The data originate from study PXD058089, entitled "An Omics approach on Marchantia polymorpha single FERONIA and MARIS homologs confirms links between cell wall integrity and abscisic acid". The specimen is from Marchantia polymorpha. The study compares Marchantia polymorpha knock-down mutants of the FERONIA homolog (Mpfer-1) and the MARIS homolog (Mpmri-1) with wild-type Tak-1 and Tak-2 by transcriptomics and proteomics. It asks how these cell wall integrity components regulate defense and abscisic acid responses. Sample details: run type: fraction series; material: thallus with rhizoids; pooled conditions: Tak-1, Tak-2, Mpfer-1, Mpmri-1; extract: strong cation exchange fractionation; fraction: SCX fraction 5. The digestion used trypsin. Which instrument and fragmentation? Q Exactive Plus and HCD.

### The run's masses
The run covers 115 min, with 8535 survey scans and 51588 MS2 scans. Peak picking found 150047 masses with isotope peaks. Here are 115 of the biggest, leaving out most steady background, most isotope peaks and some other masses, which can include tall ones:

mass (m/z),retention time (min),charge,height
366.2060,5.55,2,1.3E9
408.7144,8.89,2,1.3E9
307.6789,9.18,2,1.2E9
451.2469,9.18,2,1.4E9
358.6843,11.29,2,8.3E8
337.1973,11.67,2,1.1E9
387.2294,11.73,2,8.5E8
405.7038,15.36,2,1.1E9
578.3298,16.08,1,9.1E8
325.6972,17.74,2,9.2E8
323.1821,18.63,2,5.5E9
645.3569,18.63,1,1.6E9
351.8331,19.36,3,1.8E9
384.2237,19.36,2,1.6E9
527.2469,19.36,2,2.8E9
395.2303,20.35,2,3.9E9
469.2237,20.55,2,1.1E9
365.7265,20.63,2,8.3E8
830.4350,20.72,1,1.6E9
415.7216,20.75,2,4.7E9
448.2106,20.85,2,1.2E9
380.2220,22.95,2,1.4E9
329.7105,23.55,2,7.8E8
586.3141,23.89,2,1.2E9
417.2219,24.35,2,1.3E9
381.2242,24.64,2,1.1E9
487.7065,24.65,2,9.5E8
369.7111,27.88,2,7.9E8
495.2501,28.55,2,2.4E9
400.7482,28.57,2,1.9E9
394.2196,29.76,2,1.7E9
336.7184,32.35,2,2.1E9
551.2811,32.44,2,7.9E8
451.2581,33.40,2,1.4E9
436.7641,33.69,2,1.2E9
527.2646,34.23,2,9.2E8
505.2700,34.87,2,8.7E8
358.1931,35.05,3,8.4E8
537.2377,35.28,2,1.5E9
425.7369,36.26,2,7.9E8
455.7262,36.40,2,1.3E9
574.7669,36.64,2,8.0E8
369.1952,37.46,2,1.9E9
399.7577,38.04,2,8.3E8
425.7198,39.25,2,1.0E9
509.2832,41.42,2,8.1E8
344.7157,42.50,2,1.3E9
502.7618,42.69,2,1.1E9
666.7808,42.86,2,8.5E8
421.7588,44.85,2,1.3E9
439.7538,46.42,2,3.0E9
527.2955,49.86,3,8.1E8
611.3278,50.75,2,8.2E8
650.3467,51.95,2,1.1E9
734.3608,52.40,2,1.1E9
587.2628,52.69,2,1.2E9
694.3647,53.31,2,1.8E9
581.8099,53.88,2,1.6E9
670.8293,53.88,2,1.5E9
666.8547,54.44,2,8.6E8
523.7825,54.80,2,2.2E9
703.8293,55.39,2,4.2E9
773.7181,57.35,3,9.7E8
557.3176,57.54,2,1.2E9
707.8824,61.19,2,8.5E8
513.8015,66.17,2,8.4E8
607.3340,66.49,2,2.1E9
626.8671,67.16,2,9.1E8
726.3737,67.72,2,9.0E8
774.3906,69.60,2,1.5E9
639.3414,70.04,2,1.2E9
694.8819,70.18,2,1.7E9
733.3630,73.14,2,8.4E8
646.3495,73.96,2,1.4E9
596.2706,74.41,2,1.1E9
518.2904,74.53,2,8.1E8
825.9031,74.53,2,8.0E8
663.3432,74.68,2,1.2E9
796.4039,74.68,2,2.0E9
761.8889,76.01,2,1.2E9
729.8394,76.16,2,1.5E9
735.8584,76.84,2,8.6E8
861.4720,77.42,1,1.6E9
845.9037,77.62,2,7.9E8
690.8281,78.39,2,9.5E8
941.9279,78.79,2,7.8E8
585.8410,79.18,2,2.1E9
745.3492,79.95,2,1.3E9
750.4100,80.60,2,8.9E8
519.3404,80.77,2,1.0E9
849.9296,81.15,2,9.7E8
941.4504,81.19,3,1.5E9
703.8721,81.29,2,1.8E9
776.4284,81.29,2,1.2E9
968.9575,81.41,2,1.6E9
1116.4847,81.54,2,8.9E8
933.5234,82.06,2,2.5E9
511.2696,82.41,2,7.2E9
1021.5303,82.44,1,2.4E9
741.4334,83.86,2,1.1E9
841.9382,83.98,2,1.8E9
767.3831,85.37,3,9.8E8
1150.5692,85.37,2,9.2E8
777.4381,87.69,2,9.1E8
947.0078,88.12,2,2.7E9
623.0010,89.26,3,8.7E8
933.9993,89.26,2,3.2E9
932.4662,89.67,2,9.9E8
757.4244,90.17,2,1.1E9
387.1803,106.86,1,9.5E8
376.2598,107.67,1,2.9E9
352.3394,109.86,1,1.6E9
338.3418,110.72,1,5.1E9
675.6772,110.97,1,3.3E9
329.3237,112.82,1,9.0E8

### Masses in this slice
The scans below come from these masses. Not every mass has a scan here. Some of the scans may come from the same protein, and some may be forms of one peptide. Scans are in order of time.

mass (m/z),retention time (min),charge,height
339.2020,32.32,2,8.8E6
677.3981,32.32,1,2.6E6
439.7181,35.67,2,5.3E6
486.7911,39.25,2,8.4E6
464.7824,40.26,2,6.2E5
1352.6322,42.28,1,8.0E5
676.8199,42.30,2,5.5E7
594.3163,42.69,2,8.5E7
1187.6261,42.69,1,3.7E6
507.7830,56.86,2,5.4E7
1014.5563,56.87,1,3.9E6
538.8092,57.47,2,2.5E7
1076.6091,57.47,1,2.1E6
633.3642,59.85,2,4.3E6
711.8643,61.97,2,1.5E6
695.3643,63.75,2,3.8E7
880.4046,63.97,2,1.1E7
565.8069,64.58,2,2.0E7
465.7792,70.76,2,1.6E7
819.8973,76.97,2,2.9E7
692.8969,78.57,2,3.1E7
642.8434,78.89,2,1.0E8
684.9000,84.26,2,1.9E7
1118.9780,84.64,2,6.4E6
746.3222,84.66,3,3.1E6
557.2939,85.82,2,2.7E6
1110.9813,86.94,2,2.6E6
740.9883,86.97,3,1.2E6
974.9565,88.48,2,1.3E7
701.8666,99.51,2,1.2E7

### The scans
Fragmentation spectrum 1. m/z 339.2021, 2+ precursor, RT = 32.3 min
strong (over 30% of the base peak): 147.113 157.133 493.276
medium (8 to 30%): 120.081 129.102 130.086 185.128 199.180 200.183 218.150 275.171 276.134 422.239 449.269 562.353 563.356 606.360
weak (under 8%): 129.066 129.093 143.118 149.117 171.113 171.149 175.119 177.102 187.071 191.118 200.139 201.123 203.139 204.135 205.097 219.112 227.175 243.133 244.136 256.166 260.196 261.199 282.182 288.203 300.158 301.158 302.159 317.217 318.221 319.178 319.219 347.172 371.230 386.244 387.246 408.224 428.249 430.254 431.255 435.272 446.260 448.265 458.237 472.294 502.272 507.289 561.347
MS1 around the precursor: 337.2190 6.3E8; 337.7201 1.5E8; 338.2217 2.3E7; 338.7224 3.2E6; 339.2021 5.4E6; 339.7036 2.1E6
Suggested sequence: ALAFGAK [99%]
Protein: shikimate dehydrogenase (NADP(+)) (Mp_6g14360, A0AAF6BRY5)
What each peak is: y1 = 147.113 | y2 = 218.150 | y3 = 275.171 | y4 = 422.239 | y5 = 493.276 | y6 = 606.360 | b2 = 185.128 | b3 = 256.166 | y1-H2O = 129.102 | y1-NH3 = 130.086 | y2-H2O = 200.139 | y2-NH3 = 201.123 | a2 = 157.133 | GA internal = 129.066 | FG-CO internal = 177.102 | AF-CO internal = 191.118 | FG internal = 205.097 | AF internal = 219.112 | AFG internal = 276.134 | AFGA internal = 347.172 | immonium F = 120.081

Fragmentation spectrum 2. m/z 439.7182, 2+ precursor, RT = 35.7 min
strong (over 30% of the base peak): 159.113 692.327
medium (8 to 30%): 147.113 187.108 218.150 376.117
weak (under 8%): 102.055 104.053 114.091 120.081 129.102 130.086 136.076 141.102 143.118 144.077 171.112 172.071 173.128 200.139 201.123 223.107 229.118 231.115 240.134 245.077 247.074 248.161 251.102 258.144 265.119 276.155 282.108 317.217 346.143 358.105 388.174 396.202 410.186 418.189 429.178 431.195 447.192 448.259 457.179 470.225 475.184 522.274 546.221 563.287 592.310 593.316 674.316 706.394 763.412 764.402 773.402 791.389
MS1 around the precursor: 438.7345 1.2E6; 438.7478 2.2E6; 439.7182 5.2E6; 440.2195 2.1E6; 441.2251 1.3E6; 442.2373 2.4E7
Suggested sequence: SVEDMVAK [99%]
Protein: shikimate dehydrogenase (NADP(+)) (Mp_6g14360, A0AAF6BRY5)
What each peak is: y1 = 147.113 | y2 = 218.150 | y3 = 317.217 | y4 = 448.259 | y5 = 563.287 | y6 = 692.327 | y7 = 791.389 | y7^2+ = 396.202 | b2 = 187.108 | y1-H2O = 129.102 | y1-NH3 = 130.086 | y2-H2O = 200.139 | y2-NH3 = 201.123 | y6-H2O = 674.316 | a2 = 159.113 | VA-CO internal = 143.118 | VA internal = 171.112 | VE internal = 229.118 | MV internal = 231.115 | ED internal = 245.077 | DM internal = 247.074 | DMV internal = 346.143 | EDM-H2O internal = 358.105 | EDM internal = 376.117 | VEDM internal = 475.184 | immonium E = 102.055 | immonium M = 104.053

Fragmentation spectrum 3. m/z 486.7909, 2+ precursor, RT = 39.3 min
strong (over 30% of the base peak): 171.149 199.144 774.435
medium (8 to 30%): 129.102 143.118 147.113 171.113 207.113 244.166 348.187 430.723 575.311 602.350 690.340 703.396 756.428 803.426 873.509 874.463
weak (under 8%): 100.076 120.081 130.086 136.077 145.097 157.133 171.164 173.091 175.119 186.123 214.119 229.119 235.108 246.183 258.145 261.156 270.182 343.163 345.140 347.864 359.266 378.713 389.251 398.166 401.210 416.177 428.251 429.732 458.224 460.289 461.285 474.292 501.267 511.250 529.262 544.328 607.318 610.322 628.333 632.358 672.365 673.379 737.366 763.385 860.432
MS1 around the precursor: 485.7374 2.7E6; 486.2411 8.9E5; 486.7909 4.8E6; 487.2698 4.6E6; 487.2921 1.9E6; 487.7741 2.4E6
Suggested sequence: VVATGADIVK [99%]
Protein: shikimate dehydrogenase (NADP(+)) (Mp_6g14360, A0AAF6BRY5)
What each peak is: y1 = 147.113 | y2 = 246.183 | y3 = 359.266 | y4 = 474.292 | y6 = 602.350 | y7 = 703.396 | y8 = 774.435 | y9 = 873.509 | b2 = 199.144 | b3 = 270.182 | b5 = 428.251 | y1-H2O = 129.102 | y1-NH3 = 130.086 | y8-H2O = 756.428 | y8-H2O^2+ = 378.713 | a2 = 171.149 | AT-CO internal = 145.097 | AT internal = 173.091 | DI internal = 229.119 | TGAD internal = 345.140
Probable second peptide in the scan: VALDNLSNK/2 at m/z 487.27, with b2 = 171.113 | y2 = 261.156 | y3 = 348.187 | y6 = 690.340 | y7 = 803.426 | y8 = 874.463

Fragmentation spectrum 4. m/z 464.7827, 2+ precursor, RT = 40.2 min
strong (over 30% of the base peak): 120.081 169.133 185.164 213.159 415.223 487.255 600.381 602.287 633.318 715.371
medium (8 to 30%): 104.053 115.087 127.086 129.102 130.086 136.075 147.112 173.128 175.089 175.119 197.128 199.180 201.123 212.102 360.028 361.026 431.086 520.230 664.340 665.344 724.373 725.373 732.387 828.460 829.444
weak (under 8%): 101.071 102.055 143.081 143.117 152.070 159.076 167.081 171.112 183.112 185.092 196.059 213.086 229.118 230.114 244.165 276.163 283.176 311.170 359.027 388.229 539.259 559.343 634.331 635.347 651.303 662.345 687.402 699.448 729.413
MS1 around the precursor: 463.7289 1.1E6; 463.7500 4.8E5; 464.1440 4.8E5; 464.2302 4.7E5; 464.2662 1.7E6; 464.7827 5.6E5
Suggested sequence: GATVIVVNR [90%]
Protein: shikimate dehydrogenase (NADP(+)) (Mp_6g14360, A0AAF6BRY5)
What each peak is: y1 = 175.119 | y3 = 388.229 | y5 = 600.381 | y6 = 699.448 | b3 = 230.114 | b3-H2O = 212.102 | b4-H2O = 311.170 | a2 = 101.071

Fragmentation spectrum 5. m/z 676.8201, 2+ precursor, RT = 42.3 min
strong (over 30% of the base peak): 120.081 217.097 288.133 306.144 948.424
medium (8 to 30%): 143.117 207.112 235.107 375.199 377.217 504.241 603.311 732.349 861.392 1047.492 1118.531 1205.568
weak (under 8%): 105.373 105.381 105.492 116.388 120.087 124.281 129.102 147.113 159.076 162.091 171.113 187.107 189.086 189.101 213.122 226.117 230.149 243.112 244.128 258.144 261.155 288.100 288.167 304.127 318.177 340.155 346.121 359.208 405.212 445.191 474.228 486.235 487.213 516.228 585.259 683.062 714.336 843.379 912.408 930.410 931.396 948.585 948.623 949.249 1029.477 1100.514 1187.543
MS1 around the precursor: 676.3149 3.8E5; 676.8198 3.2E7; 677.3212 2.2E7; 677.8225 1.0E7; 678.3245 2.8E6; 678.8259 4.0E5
Suggested sequence: FSAVSEEVEGGNK [99%]
Protein: Bet v I/Major latex protein domain-containing protein (AXG93_4776s1240, A0A176VSE8)
What each peak is: y1 = 147.113 | y2 = 261.155 | y3 = 318.177 | y4 = 375.199 | y5 = 504.241 | y6 = 603.311 | y7 = 732.349 | y8 = 861.392 | y9 = 948.424 | y10 = 1047.492 | y11 = 1118.531 | y12 = 1205.568 | b2 = 235.107 | b3 = 306.144 | b4 = 405.212 | y1-H2O = 129.102 | y2-NH3 = 244.128 | y5-H2O = 486.235 | y5-NH3 = 487.213 | y7-H2O = 714.336 | y8-H2O = 843.379 | y9-H2O = 930.410 | y9-NH3 = 931.396 | y10-H2O = 1029.477 | y11-H2O = 1100.514 | y12-H2O = 1187.543 | b2-H2O = 217.097 | b3-H2O = 288.133 | a2 = 207.112 | a4 = 377.217 | AV-CO internal = 143.117 | SA internal = 159.076 | AV internal = 171.113 | VS internal = 187.107 | SAV internal = 258.144 | SEE internal = 346.121 | VSEE internal = 445.191 | immonium F = 120.081

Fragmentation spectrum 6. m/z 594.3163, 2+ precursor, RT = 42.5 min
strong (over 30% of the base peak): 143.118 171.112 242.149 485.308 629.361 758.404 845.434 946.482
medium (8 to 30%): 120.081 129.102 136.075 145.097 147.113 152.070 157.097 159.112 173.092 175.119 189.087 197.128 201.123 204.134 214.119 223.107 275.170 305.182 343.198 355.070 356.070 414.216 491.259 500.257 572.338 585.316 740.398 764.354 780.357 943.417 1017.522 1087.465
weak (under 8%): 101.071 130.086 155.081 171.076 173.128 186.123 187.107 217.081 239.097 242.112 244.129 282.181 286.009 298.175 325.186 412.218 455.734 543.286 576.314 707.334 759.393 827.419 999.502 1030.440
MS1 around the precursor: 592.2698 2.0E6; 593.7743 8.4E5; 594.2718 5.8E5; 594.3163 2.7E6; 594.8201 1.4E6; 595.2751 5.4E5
Suggested sequence: GLATSEGSPLAGK [99%]
Protein: shikimate dehydrogenase (NADP(+)) (Mp_6g14360, A0AAF6BRY5)
What each peak is: y1 = 147.113 | y2 = 204.134 | y3 = 275.170 | y5 = 485.308 | y6 = 572.338 | y7 = 629.361 | y8 = 758.404 | y9 = 845.434 | y10 = 946.482 | y11 = 1017.522 | b2 = 171.112 | b3 = 242.149 | b4 = 343.198 | y1-H2O = 129.102 | y1-NH3 = 130.086 | y2-H2O = 186.123 | y2-NH3 = 187.107 | y8-H2O = 740.398 | y9-H2O = 827.419 | y9-H2O^2+ = 414.216 | y11-H2O = 999.502 | y11-H2O^2+ = 500.257 | b4-H2O = 325.186 | b5-H2O = 412.218 | a2 = 143.118 | precursor-H2O^2+ = 585.316 | AT-CO internal = 145.097 | AT-H2O internal = 155.081 | TS-H2O internal = 171.076 | AT internal = 173.092 | TS internal = 189.087 | SE internal = 217.081 | GSP internal = 242.112 | PLA internal = 282.181 | SPL internal = 298.175

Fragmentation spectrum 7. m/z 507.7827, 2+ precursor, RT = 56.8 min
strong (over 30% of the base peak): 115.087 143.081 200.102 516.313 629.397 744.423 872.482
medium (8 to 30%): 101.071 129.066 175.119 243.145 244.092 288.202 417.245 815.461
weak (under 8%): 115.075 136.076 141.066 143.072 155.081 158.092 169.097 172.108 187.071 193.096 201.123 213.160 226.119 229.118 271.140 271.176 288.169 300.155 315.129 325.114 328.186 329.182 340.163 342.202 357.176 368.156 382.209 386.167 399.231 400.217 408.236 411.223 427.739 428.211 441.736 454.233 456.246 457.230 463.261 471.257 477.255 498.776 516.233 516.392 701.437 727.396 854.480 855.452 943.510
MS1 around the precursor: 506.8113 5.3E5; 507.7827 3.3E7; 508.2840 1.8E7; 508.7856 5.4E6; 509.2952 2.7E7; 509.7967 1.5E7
Suggested sequence: AAGADLVELR [99%]
Protein: shikimate dehydrogenase (NADP(+)) (Mp_6g14360, A0AAF6BRY5)
What each peak is: y1 = 175.119 | y2 = 288.202 | y3 = 417.245 | y4 = 516.313 | y5 = 629.397 | y6 = 744.423 | y7 = 815.461 | y7^2+ = 408.236 | y8 = 872.482 | y9 = 943.510 | b2 = 143.081 | b3 = 200.102 | b4 = 271.140 | b5 = 386.167 | y1-NH3 = 158.092 | y2-NH3 = 271.176 | y3-H2O = 399.231 | y3-NH3 = 400.217 | y6-NH3 = 727.396 | y8-NH3 = 855.452 | y8-H2O^2+ = 427.739 | y9-H2O^2+ = 463.261 | b5-H2O = 368.156 | a2 = 115.087 | a3 = 172.108 | a4 = 243.145 | precursor-H2O^2+ = 498.776 | AG-CO internal = 101.071 | AG internal = 129.066 | AD internal = 187.071 | DL-CO internal = 201.123 | LV internal = 213.160 | DL internal = 229.118 | GAD internal = 244.092 | ADL internal = 300.155 | AGAD internal = 315.129 | DLV internal = 328.186 | LVE internal = 342.202 | GADL internal = 357.176 | DLVE internal = 457.230

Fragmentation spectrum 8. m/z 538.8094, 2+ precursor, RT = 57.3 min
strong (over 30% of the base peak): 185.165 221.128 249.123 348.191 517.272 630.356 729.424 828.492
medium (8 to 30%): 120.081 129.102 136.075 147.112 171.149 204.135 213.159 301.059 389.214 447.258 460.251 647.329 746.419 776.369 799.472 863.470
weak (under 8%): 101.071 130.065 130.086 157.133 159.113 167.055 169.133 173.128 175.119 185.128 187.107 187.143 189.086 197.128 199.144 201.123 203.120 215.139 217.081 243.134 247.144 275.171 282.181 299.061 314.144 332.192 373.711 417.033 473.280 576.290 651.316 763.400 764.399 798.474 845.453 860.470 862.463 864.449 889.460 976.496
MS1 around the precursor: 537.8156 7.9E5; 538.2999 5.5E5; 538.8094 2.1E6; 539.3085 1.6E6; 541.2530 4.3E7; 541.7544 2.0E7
Suggested sequence: TFVVIGAGGAGK [99%]
Protein: shikimate dehydrogenase (NADP(+)) (Mp_6g14360, A0AAF6BRY5)
What each peak is: y1 = 147.112 | y2 = 204.135 | y3 = 275.171 | y4 = 332.192 | y5 = 389.214 | y6 = 460.251 | y7 = 517.272 | y8 = 630.356 | y9 = 729.424 | y10 = 828.492 | b2 = 249.123 | b3 = 348.191 | b4 = 447.258 | y1-H2O = 129.102 | y1-NH3 = 130.086 | y2-NH3 = 187.107 | a2 = 221.128 | VV-CO internal = 171.149 | VI-CO internal = 185.165 | VV internal = 199.144 | VI internal = 213.159 | FV internal = 247.144 | immonium F = 120.081

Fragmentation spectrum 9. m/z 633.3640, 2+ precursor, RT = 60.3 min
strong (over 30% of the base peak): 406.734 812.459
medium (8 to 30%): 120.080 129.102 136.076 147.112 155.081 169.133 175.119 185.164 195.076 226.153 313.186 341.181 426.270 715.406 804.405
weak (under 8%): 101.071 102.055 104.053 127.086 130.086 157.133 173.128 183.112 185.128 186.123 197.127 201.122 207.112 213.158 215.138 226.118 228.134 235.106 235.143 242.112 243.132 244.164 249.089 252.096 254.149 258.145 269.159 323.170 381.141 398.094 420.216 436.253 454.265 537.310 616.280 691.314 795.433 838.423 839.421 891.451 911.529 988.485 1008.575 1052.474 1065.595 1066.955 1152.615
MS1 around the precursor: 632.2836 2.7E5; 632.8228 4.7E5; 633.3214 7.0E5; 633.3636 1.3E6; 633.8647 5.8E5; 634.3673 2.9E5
Suggested sequence: LSGPVPPTQLTR [99%]
Protein: SAM domain-containing protein (Mp_3g01540, A0AAF6AWC5)
What each peak is: y1 = 175.119 | y6 = 715.406 | y7 = 812.459 | y7^2+ = 406.734 | y8 = 911.529 | y9 = 1008.575 | y10 = 1065.595 | b2 = 201.122 | b3 = 258.145 | b5 = 454.265 | y7-NH3 = 795.433 | b2-H2O = 183.112 | b5-H2O = 436.253 | a2 = 173.128 | a5 = 426.270 | GP-CO internal = 127.086 | GP internal = 155.081 | PV-CO internal = 169.133 | PV internal = 197.127 | LT internal = 215.138 | SGP internal = 242.112 | GPV internal = 254.149 | SGPV internal = 341.181 | immonium Q = 101.071

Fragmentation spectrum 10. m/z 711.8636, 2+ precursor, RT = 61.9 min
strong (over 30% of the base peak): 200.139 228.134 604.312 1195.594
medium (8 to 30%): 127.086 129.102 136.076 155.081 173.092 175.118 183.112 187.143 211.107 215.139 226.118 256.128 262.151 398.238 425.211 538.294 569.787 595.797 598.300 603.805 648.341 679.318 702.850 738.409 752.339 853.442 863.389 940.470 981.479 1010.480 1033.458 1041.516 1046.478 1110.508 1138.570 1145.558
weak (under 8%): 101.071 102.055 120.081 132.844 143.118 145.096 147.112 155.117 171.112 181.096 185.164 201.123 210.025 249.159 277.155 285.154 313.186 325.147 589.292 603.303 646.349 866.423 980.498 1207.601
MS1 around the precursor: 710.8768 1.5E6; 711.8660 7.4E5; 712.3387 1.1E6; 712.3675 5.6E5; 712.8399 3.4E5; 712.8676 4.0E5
Suggested sequence: NIGPTSDTVLYSR [99%]
Protein: Agglutinin domain-containing protein (Mp_6g05200, A0AAF6BNQ7)
What each peak is: y1 = 175.118 | y2 = 262.151 | y3 = 425.211 | y4 = 538.294 | y6 = 738.409 | y7 = 853.442 | y8 = 940.470 | y9 = 1041.516 | y10 = 1138.570 | y10^2+ = 569.787 | y11 = 1195.594 | y11^2+ = 598.300 | b2 = 228.134 | b3 = 285.154 | y11-H2O^2+ = 589.292 | b2-NH3 = 211.107 | b10-H2O = 980.498 | b10-NH3 = 981.479 | a2 = 200.139 | precursor-H2O^2+ = 702.850 | GP-CO internal = 127.086 | IG-CO internal = 143.118 | GP internal = 155.081 | IG internal = 171.112 | TV-H2O internal = 183.112 | TV internal = 201.123 | LY-CO internal = 249.159 | GPT internal = 256.128 | LY internal = 277.155 | immonium Y = 136.076

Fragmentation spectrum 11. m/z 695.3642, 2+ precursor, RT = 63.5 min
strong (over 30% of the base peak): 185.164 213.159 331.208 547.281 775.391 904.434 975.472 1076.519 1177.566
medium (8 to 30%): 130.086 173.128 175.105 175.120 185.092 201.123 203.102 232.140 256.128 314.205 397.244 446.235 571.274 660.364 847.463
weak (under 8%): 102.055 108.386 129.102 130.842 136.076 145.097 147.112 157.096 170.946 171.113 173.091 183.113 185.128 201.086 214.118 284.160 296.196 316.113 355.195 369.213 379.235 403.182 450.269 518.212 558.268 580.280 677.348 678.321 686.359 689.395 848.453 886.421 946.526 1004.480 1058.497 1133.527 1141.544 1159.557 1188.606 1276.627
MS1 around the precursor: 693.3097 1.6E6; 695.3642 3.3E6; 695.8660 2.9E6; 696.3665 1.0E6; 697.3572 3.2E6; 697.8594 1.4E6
Suggested sequence: LVTTAEDITDVGR [99%]
Protein: shikimate dehydrogenase (NADP(+)) (Mp_6g14360, A0AAF6BRY5)
What each peak is: y1 = 175.120 | y2 = 232.140 | y3 = 331.208 | y4 = 446.235 | y5 = 547.281 | y6 = 660.364 | y7 = 775.391 | y8 = 904.434 | y9 = 975.472 | y10 = 1076.519 | y11 = 1177.566 | y12 = 1276.627 | b2 = 213.159 | b3 = 314.205 | y8-H2O = 886.421 | y11-H2O = 1159.557 | y11-H2O^2+ = 580.280 | b3-H2O = 296.196 | b4-H2O = 397.244 | a2 = 185.164 | precursor-H2O^2+ = 686.359 | VG-CO internal = 129.102 | TA-CO internal = 145.097 | VG internal = 157.096 | TA internal = 173.091 | VT-CO internal = 173.128 | TT-CO internal = 175.105 | VT-H2O internal = 183.113 | TT-H2O internal = 185.092 | AE internal = 201.086 | VT internal = 201.123 | TT internal = 203.102 | AED internal = 316.113 | TTAE internal = 403.182 | immonium E = 102.055

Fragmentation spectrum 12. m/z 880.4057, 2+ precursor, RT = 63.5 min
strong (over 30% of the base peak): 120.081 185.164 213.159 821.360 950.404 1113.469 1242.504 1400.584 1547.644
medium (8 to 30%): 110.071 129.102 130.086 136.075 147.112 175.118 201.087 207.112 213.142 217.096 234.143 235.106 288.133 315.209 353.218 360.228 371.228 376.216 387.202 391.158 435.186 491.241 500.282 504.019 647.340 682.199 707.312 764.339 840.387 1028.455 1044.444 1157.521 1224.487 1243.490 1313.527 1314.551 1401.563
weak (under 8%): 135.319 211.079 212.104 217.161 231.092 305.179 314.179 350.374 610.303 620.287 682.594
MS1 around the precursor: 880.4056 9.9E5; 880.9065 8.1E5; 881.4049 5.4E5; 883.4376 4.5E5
Suggested sequence: LVFSAEYEGGSEDAASK [99%]
Protein: Bet v I/Major latex protein domain-containing protein (AXG93_4776s1240, A0A176VSE8)
What each peak is: y1 = 147.112 | y2 = 234.143 | y3 = 305.179 | y4 = 376.216 | y5 = 491.241 | y6 = 620.287 | y7 = 707.312 | y8 = 764.339 | y9 = 821.360 | y10 = 950.404 | y11 = 1113.469 | y12 = 1242.504 | y13 = 1313.527 | y14 = 1400.584 | y15 = 1547.644 | b2 = 213.159 | b3 = 360.228 | b6 = 647.340 | y1-H2O = 129.102 | y1-NH3 = 130.086 | y12-H2O = 1224.487 | b5-H2O = 500.282 | a2 = 185.164 | AE internal = 201.087 | FS-CO internal = 207.112 | FS-H2O internal = 217.096 | FS internal = 235.106 | FSAE internal = 435.186 | immonium F = 120.081 | immonium Y = 136.075

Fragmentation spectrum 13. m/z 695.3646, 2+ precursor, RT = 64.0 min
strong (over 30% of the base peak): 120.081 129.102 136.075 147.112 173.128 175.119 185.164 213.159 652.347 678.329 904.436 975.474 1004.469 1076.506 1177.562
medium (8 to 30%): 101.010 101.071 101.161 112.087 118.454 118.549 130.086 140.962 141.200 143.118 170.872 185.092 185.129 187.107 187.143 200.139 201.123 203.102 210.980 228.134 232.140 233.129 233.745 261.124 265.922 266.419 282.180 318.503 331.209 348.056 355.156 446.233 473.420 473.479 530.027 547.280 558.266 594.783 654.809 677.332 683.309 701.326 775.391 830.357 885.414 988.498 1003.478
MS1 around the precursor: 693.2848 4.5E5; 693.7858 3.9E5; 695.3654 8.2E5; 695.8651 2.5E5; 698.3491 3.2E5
Same precursor as scan 11. The peaks in common include that scan's y3, y4, y5, y7, y8, y9, y10 and y11.
Suggested sequence: LVTTAEDITDVGR [99%]
Protein: shikimate dehydrogenase (NADP(+)) (Mp_6g14360, A0AAF6BRY5)
What each peak is: y1 = 175.119 | y2 = 232.140 | y3 = 331.209 | y4 = 446.233 | y5 = 547.280 | y7 = 775.391 | y8 = 904.436 | y9 = 975.474 | y10 = 1076.506 | y11 = 1177.562 | b2 = 213.159 | a2 = 185.164 | immonium R-NH3 = 112.087

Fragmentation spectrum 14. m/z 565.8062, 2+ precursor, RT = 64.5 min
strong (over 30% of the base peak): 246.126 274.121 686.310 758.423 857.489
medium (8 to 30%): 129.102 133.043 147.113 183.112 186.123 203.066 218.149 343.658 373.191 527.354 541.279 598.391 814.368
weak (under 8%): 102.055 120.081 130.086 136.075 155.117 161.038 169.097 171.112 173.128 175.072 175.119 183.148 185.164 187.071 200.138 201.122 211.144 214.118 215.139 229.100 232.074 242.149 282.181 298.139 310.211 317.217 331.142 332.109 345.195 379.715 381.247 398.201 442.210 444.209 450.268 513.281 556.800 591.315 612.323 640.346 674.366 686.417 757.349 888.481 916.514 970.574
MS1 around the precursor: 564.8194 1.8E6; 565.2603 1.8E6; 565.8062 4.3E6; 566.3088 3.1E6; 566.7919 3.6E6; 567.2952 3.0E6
Suggested sequence: C[Carbamidomethyl]LVC[Carbamidomethyl]APLVAK [99%]
Protein: shikimate dehydrogenase (NADP(+)) (Mp_6g14360, A0AAF6BRY5)
What each peak is: y1 = 147.113 | y2 = 218.149 | y3 = 317.217 | y5 = 527.354 | y6 = 598.391 | y7 = 758.423 | y7^2+ = 379.715 | y8 = 857.489 | y9 = 970.574 | b2 = 274.121 | b3 = 373.191 | y1-H2O = 129.102 | y1-NH3 = 130.086 | y2-H2O = 200.138 | y2-NH3 = 201.122 | a1 = 133.043 | a2 = 246.126 | a3 = 345.195 | precursor-H2O^2+ = 556.800 | AP internal = 169.097 | VA internal = 171.112 | PL-CO internal = 183.148 | PL internal = 211.144 | C[Carbamidomethyl]A internal = 232.074 | APL internal = 282.181 | PLV internal = 310.211 | VC[Carbamidomethyl]A internal = 331.142 | APLV internal = 381.247 | C[Carbamidomethyl]APL internal = 442.210

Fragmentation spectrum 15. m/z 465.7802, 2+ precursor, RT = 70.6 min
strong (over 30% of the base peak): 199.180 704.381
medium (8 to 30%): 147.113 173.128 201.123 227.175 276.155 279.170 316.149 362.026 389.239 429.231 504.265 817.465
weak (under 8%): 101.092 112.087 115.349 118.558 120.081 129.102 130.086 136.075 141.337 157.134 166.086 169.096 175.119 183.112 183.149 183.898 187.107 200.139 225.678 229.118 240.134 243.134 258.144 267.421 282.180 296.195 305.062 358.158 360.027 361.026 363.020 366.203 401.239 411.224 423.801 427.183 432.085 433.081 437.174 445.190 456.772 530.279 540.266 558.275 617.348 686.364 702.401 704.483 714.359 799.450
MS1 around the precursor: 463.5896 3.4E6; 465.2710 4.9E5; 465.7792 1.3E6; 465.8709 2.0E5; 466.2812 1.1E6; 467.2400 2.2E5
Suggested sequence: LLSIDLEK [99%]
Protein: Bet v I/Major latex protein domain-containing protein (AXG93_4776s1240, A0A176VSE8)
What each peak is: y1 = 147.113 | y2 = 276.155 | y3 = 389.239 | y4 = 504.265 | y5 = 617.348 | y6 = 704.381 | y7 = 817.465 | b2 = 227.175 | y1-H2O = 129.102 | y1-NH3 = 130.086 | y2-H2O = 258.144 | y6-H2O = 686.364 | y7-H2O = 799.450 | b3-H2O = 296.195 | a2 = 199.180 | precursor-H2O^2+ = 456.772 | LS-CO internal = 173.128 | LS-H2O internal = 183.112 | LS internal = 201.123 | ID internal = 229.118 | LE internal = 243.134 | SID internal = 316.149 | DLE internal = 358.158 | LSID internal = 429.231

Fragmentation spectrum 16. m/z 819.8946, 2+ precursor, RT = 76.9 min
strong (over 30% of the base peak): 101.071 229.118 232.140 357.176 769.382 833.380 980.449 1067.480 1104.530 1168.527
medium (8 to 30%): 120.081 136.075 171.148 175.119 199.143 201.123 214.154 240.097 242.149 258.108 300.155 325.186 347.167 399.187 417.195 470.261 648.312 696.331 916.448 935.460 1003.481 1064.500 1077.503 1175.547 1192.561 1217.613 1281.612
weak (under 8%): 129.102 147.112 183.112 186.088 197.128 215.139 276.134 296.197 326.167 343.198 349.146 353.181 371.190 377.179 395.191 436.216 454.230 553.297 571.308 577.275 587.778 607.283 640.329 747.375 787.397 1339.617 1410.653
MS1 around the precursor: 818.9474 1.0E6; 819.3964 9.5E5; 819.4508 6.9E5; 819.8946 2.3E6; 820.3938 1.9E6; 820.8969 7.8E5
Suggested sequence: LDAFQETSVAC[Carbamidomethyl]LER [99%]
Protein: Superkiller viralicidic activity 2-like 2 (AXG93_949s1040, A0A176VYM8)
What each peak is: y1 = 175.119 | y4 = 577.275 | y5 = 648.312 | y6 = 747.375 | y8 = 935.460 | y9 = 1064.500 | y10 = 1192.561 | y11 = 1339.617 | y12 = 1410.653 | b2 = 229.118 | b3 = 300.155 | y10-H2O^2+ = 587.778 | a2 = 201.123 | ETSV internal = 417.195 | immonium Q = 101.071 | immonium F = 120.081
Probable second peptide in the scan: VEQLTSFPEM[Oxidation]LDGR/2 at m/z 819.40, with y2 = 232.140 | y3 = 347.167 | b3 = 357.176 | b4 = 470.261 | b5 = 571.308 | y5 = 607.283 | y7 = 833.380 | y8 = 980.449 | y9 = 1067.480 | y10 = 1168.527 | y11 = 1281.612

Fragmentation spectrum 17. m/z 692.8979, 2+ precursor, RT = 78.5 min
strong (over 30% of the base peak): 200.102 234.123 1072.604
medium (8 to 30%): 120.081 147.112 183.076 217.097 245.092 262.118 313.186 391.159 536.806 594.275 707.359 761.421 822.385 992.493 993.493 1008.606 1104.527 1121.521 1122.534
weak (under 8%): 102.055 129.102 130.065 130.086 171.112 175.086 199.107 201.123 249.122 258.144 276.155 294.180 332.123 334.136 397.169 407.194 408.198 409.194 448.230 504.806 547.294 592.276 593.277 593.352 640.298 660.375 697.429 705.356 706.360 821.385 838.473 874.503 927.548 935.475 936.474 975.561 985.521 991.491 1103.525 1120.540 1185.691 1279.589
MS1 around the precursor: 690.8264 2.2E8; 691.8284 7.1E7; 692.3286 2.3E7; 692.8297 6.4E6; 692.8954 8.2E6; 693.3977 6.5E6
Suggested sequence: AQIPTITLVM[Oxidation]GPK [99%]
Protein: shikimate dehydrogenase (NADP(+)) (Mp_6g14360, A0AAF6BRY5)
What each peak is: y1 = 147.112 | y5 = 547.294 | y6 = 660.375 | y7 = 761.421 | y8 = 874.503 | y9 = 975.561 | y10 = 1072.604 | y10^2+ = 536.806 | y11 = 1185.691 | y11^2+ = 593.352 | b2 = 200.102 | b3 = 313.186 | y1-H2O = 129.102 | y1-NH3 = 130.086 | y10-CH4SO = 1008.606 | y10-CH4SO^2+ = 504.806 | b2-NH3 = 183.076

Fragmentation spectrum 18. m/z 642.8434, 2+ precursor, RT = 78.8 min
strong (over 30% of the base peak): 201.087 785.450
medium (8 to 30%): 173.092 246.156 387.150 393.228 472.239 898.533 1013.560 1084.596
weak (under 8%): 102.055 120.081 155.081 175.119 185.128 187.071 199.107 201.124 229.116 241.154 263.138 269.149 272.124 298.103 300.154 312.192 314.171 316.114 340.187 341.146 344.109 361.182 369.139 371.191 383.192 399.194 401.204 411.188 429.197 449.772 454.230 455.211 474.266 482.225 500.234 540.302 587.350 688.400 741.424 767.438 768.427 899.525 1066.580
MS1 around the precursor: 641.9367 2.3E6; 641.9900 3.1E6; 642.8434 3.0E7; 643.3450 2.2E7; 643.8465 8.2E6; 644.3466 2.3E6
Suggested sequence: AEADLPTLLDAR [99%]
Protein: shikimate dehydrogenase (NADP(+)) (Mp_6g14360, A0AAF6BRY5)
What each peak is: y1 = 175.119 | y2 = 246.156 | y3 = 361.182 | y4 = 474.266 | y5 = 587.350 | y6 = 688.400 | y7 = 785.450 | y7^2+ = 393.228 | y8 = 898.533 | y8^2+ = 449.772 | y9 = 1013.560 | y10 = 1084.596 | b2 = 201.087 | b3 = 272.124 | b4 = 387.150 | b5 = 500.234 | y7-H2O = 767.438 | y7-NH3 = 768.427 | y10-H2O = 1066.580 | b4-H2O = 369.139 | b5-H2O = 482.225 | a2 = 173.092 | a5 = 472.239 | AD internal = 187.071 | PT internal = 199.107 | DL-CO internal = 201.124 | DL internal = 229.116 | EAD-H2O internal = 298.103 | ADL internal = 300.154 | LPT internal = 312.192 | EAD internal = 316.114 | EADL internal = 429.197 | PTLLD internal = 540.302 | immonium E = 102.055

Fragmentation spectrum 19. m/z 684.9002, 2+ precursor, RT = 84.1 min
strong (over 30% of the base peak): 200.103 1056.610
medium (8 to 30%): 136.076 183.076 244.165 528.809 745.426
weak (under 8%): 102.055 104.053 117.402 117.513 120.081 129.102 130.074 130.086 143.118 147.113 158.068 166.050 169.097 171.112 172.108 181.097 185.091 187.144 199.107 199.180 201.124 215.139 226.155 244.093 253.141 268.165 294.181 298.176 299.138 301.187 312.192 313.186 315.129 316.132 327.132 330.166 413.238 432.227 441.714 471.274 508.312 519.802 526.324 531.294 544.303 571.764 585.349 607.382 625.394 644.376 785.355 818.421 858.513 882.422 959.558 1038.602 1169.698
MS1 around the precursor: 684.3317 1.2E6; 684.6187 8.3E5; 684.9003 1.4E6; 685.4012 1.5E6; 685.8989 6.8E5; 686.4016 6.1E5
Relative to scan 17, the neutral mass is about 16.00 Da lighter. The peaks in common include that scan's b2, b3 and y1. Shifted by that mass: that scan's y5 to 531.294, y6 to 644.376, y7 to 745.426, y8 to 858.513, y9 to 959.558.
Suggested sequence: AQIPTITLVMGPK [99%]
Protein: shikimate dehydrogenase (NADP(+)) (Mp_6g14360, A0AAF6BRY5)
What each peak is: y1 = 147.113 | y2 = 244.165 | y3 = 301.187 | y4 = 432.227 | y5 = 531.294 | y6 = 644.376 | y7 = 745.426 | y8 = 858.513 | y9 = 959.558 | y10 = 1056.610 | y10^2+ = 528.809 | y11 = 1169.698 | y11^2+ = 585.349 | b2 = 200.103 | b3 = 313.186 | y1-H2O = 129.102 | y1-NH3 = 130.086 | y2-H2O = 226.155 | y9-H2O^2+ = 471.274 | y10-H2O = 1038.602 | y10-H2O^2+ = 519.802 | b2-NH3 = 183.076 | a2 = 172.108 | PT-CO internal = 171.112 | PT-H2O internal = 181.097 | TI-CO internal = 187.144 | PT internal = 199.107 | TI internal = 215.139 | IPT-H2O internal = 294.181 | IPT internal = 312.192 | PTIT internal = 413.238 | PTITL internal = 526.324 | PTITLV internal = 625.394 | immonium M = 104.053

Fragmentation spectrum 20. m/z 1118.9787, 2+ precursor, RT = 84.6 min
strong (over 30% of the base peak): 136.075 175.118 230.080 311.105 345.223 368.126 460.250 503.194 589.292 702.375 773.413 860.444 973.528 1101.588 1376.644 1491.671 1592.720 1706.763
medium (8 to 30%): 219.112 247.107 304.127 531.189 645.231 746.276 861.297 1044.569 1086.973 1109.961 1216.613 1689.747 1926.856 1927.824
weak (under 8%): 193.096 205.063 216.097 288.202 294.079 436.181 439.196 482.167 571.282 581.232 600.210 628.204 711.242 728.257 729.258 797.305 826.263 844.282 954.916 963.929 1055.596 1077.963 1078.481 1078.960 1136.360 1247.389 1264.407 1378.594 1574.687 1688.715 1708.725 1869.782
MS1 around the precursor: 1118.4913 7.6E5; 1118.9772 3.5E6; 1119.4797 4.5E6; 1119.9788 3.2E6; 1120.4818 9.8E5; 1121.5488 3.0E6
Suggested sequence: YM[Oxidation]GYNTDC[Carbamidomethyl]DGALSAIEDGLR [99%]
Protein: shikimate dehydrogenase (NADP(+)) (Mp_6g14360, A0AAF6BRY5)
What each peak is: y1 = 175.118 | y2 = 288.202 | y3 = 345.223 | y4 = 460.250 | y5 = 589.292 | y6 = 702.375 | y7 = 773.413 | y8 = 860.444 | y9 = 973.528 | y10 = 1044.569 | y11 = 1101.588 | y12 = 1216.613 | y13 = 1376.644 | y14 = 1491.671 | y15 = 1592.720 | y16 = 1706.763 | y18 = 1926.856 | y18^2+ = 963.929 | b2 = 311.105 | b3 = 368.126 | b4 = 531.189 | b5 = 645.231 | b6 = 746.276 | b7 = 861.297 | b9 = 1136.360 | y5-H2O = 571.282 | y16-NH3 = 1689.747 | y18-H2O^2+ = 954.916 | b2-CH4SO = 247.107 | b3-CH4SO = 304.127 | b5-CH4SO = 581.232 | b5-NH3 = 628.204 | b6-NH3 = 729.258 | b7-CH4SO = 797.305 | b7-NH3 = 844.282 | b11-NH3 = 1247.389 | a4 = 503.194 | precursor-CH4SO^2+ = 1086.973 | precursor-H2O^2+ = 1109.961 | M[Oxidation]G internal = 205.063 | NT internal = 216.097 | GYNT internal = 436.181 | M[Oxidation]GYN internal = 482.167 | immonium Y = 136.075

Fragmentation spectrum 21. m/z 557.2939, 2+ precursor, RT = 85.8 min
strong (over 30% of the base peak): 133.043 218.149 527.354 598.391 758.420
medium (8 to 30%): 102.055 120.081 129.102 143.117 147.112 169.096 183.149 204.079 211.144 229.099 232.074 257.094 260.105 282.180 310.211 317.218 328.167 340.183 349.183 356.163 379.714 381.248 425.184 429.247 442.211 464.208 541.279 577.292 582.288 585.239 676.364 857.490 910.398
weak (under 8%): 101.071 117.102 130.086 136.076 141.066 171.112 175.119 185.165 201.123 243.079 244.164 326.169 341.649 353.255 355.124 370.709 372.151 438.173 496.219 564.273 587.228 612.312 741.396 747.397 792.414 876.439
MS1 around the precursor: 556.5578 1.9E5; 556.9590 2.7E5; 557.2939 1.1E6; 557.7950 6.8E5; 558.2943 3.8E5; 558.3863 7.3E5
Relative to scan 14, this peptide measures about 17.02 Da lighter. Shared peaks include that scan's y1, y2, y3, y5, y6, y7, y7^2+ and y8. Shifted by that mass: that scan's b2 to 257.094, b3 to 356.163.
Suggested sequence: C[Pyro-carbamidomethyl]LVC[Carbamidomethyl]APLVAK [75%]
Protein: shikimate dehydrogenase (NADP(+)) (Mp_6g14360, A0AAF6BRY5), if the peptide is right
What each peak is: y1 = 147.112 | y2 = 218.149 | y3 = 317.218 | y5 = 527.354 | y6 = 598.391 | y7 = 758.420 | y7^2+ = 379.714 | y8 = 857.490 | y8^2+ = 429.247 | b2 = 257.094 | b3 = 356.163 | b5 = 587.228 | y1-H2O = 129.102 | y1-NH3 = 130.086 | y2-NH3 = 201.123 | y7-NH3 = 741.396 | a2 = 229.099 | a3 = 328.167 | VA-CO internal = 143.117 | AP internal = 169.096 | VA internal = 171.112 | PL-CO internal = 183.149 | C[Carbamidomethyl]A-CO internal = 204.079 | PL internal = 211.144 | C[Carbamidomethyl]A internal = 232.074 | VC[Carbamidomethyl] internal = 260.105 | APL internal = 282.180 | PLV internal = 310.211 | APLV internal = 381.248 | C[Carbamidomethyl]APL internal = 442.211 | immonium C(cam) = 133.043

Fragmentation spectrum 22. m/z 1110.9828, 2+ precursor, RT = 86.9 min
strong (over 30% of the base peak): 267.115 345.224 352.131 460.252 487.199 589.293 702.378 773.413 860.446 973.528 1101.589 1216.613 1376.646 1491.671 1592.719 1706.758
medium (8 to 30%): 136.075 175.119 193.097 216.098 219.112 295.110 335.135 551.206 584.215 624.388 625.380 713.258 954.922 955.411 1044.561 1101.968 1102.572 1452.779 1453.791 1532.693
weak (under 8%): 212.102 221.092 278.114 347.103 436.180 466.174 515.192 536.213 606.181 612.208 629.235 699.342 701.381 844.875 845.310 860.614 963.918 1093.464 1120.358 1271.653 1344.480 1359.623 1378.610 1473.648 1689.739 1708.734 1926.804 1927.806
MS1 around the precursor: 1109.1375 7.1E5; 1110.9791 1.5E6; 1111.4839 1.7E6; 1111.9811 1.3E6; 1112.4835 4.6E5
Compared with scan 20, this peptide measures about 15.99 Da lighter. Recurring here: scan 20's y10, y11, y12, y13, y14, y15, y16 and y18^2+. Shifted by that mass: that scan's b2 to 295.110, b3 to 352.131, b4 to 515.192, b5 to 629.235, b7 to 845.310.
Suggested sequence: YMGYNTDC[Carbamidomethyl]DGALSAIEDGLR [99%]
Protein: shikimate dehydrogenase (NADP(+)) (Mp_6g14360, A0AAF6BRY5)
What each peak is: y1 = 175.119 | y3 = 345.224 | y4 = 460.252 | y5 = 589.293 | y6 = 702.378 | y7 = 773.413 | y8 = 860.446 | y9 = 973.528 | y10 = 1044.561 | y11 = 1101.589 | y12 = 1216.613 | y13 = 1376.646 | y14 = 1491.671 | y15 = 1592.719 | y16 = 1706.758 | y18^2+ = 963.918 | b2 = 295.110 | b3 = 352.131 | b4 = 515.192 | b5 = 629.235 | b7 = 845.310 | b9 = 1120.358 | y13-NH3 = 1359.623 | y14-H2O = 1473.648 | y16-NH3 = 1689.739 | y16-H2O^2+ = 844.875 | y18-H2O^2+ = 954.922 | y18-NH3^2+ = 955.411 | b5-NH3 = 612.208 | b6-NH3 = 713.258 | b12-NH3 = 1344.480 | a2 = 267.115 | a4 = 487.199 | precursor-H2O^2+ = 1101.968 | GY-CO internal = 193.097 | NT internal = 216.098 | GY internal = 221.092 | YN internal = 278.114 | GYN internal = 335.135 | GYNT internal = 436.180 | MGYN internal = 466.174 | immonium Y = 136.075

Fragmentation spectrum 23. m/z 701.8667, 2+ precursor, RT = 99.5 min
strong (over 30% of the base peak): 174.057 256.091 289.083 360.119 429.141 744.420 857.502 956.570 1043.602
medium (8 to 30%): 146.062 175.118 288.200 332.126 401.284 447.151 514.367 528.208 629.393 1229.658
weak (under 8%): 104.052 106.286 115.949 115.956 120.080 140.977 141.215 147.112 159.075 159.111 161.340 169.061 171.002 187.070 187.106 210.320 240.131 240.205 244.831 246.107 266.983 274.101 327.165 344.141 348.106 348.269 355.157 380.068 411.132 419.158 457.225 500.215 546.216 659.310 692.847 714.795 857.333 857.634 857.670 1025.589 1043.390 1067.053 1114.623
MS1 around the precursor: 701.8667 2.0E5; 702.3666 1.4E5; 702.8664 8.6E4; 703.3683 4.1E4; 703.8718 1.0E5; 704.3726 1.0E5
Suggested sequence: [Acetyl]-MDASVLDDIILR [99%]
Protein: Serine/threonine-protein phosphatase (AXG93_1162s1040, A0A176WQ31)
What each peak is: y1 = 175.118 | y2 = 288.200 | y3 = 401.284 | y4 = 514.367 | y5 = 629.393 | y6 = 744.420 | y7 = 857.502 | y8 = 956.570 | y9 = 1043.602 | y11 = 1229.658 | b1 = 174.057 | b2 = 289.083 | b3 = 360.119 | b4 = 447.151 | b5 = 546.216 | y9-H2O = 1025.589 | b4-H2O = 429.141 | b5-H2O = 528.208 | a1 = 146.062 | a3 = 332.126 | a4 = 419.158 | AS internal = 159.075 | SV-CO internal = 159.111 | DA internal = 187.070 | SV internal = 187.106 | DAS-H2O internal = 256.091 | DAS internal = 274.101 | LDD internal = 344.141 | LDDI internal = 457.225 | immonium M = 104.052

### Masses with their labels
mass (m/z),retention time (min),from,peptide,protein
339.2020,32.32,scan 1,ALAFGAK,shikimate dehydrogenase (NADP(+)) (A0AAF6BRY5)
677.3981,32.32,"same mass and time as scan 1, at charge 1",ALAFGAK,shikimate dehydrogenase (NADP(+)) (A0AAF6BRY5)
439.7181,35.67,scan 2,SVEDMVAK,shikimate dehydrogenase (NADP(+)) (A0AAF6BRY5)
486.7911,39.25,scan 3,VVATGADIVK,shikimate dehydrogenase (NADP(+)) (A0AAF6BRY5)
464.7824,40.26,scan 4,GATVIVVNR,shikimate dehydrogenase (NADP(+)) (A0AAF6BRY5)
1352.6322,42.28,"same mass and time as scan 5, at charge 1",FSAVSEEVEGGNK,Bet v I/Major latex protein domain-containing protein (A0A176VSE8)
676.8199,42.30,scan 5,FSAVSEEVEGGNK,Bet v I/Major latex protein domain-containing protein (A0A176VSE8)
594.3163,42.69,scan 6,GLATSEGSPLAGK,shikimate dehydrogenase (NADP(+)) (A0AAF6BRY5)
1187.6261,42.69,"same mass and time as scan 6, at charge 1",GLATSEGSPLAGK,shikimate dehydrogenase (NADP(+)) (A0AAF6BRY5)
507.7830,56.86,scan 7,AAGADLVELR,shikimate dehydrogenase (NADP(+)) (A0AAF6BRY5)
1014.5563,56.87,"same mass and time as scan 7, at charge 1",AAGADLVELR,shikimate dehydrogenase (NADP(+)) (A0AAF6BRY5)
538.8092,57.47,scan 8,TFVVIGAGGAGK,shikimate dehydrogenase (NADP(+)) (A0AAF6BRY5)
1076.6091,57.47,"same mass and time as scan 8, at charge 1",TFVVIGAGGAGK,shikimate dehydrogenase (NADP(+)) (A0AAF6BRY5)
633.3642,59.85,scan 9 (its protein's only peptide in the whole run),LSGPVPPTQLTR,SAM domain-containing protein (A0AAF6AWC5) (rests on one peptide)
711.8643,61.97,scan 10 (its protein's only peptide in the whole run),NIGPTSDTVLYSR,Agglutinin domain-containing protein (A0AAF6BNQ7) (rests on one peptide)
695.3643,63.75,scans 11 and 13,LVTTAEDITDVGR,shikimate dehydrogenase (NADP(+)) (A0AAF6BRY5)
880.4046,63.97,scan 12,LVFSAEYEGGSEDAASK,Bet v I/Major latex protein domain-containing protein (A0A176VSE8)
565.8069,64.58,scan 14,C[Carbamidomethyl]LVC[Carbamidomethyl]APLVAK,shikimate dehydrogenase (NADP(+)) (A0AAF6BRY5)
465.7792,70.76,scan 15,LLSIDLEK,Bet v I/Major latex protein domain-containing protein (A0A176VSE8)
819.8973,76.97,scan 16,LDAFQETSVAC[Carbamidomethyl]LER,Superkiller viralicidic activity 2-like 2 (A0A176VYM8)
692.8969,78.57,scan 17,AQIPTITLVM[Oxidation]GPK,shikimate dehydrogenase (NADP(+)) (A0AAF6BRY5)
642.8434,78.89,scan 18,AEADLPTLLDAR,shikimate dehydrogenase (NADP(+)) (A0AAF6BRY5)
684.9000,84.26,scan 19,AQIPTITLVMGPK,shikimate dehydrogenase (NADP(+)) (A0AAF6BRY5)
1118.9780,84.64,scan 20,YM[Oxidation]GYNTDC[Carbamidomethyl]DGALSAIEDGLR,shikimate dehydrogenase (NADP(+)) (A0AAF6BRY5)
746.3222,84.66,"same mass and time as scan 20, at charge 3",YM[Oxidation]GYNTDC[Carbamidomethyl]DGALSAIEDGLR,shikimate dehydrogenase (NADP(+)) (A0AAF6BRY5)
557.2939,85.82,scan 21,C[Pyro-carbamidomethyl]LVC[Carbamidomethyl]APLVAK (uncertain),"shikimate dehydrogenase (NADP(+)) (A0AAF6BRY5), if the peptide is right"
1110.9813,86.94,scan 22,YMGYNTDC[Carbamidomethyl]DGALSAIEDGLR,shikimate dehydrogenase (NADP(+)) (A0AAF6BRY5)
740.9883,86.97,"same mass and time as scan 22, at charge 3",YMGYNTDC[Carbamidomethyl]DGALSAIEDGLR,shikimate dehydrogenase (NADP(+)) (A0AAF6BRY5)
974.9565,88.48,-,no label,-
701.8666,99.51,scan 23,[Acetyl]-MDASVLDDIILR,Serine/threonine-protein phosphatase (A0A176WQ31)

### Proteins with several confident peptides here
- Scans 1, 2, 3, 4, 6, 7, 8, 11, 13, 14, 17, 18, 19, 20 and 22: 12 peptides of shikimate dehydrogenase (NADP(+)) (Mp_6g14360, A0AAF6BRY5). These scans cover residues 5-22, 28-37, 46-57, 144-166, 174-186, 328-347, 350-381 and 384-392 of its 513 residues. Scan 21 may belong here too.
- Scans 5, 12 and 15: 3 peptides of Bet v I/Major latex protein domain-containing protein (AXG93_4776s1240, A0A176VSE8). These scans cover residues 57-77 and 101-117 of its 141 residues.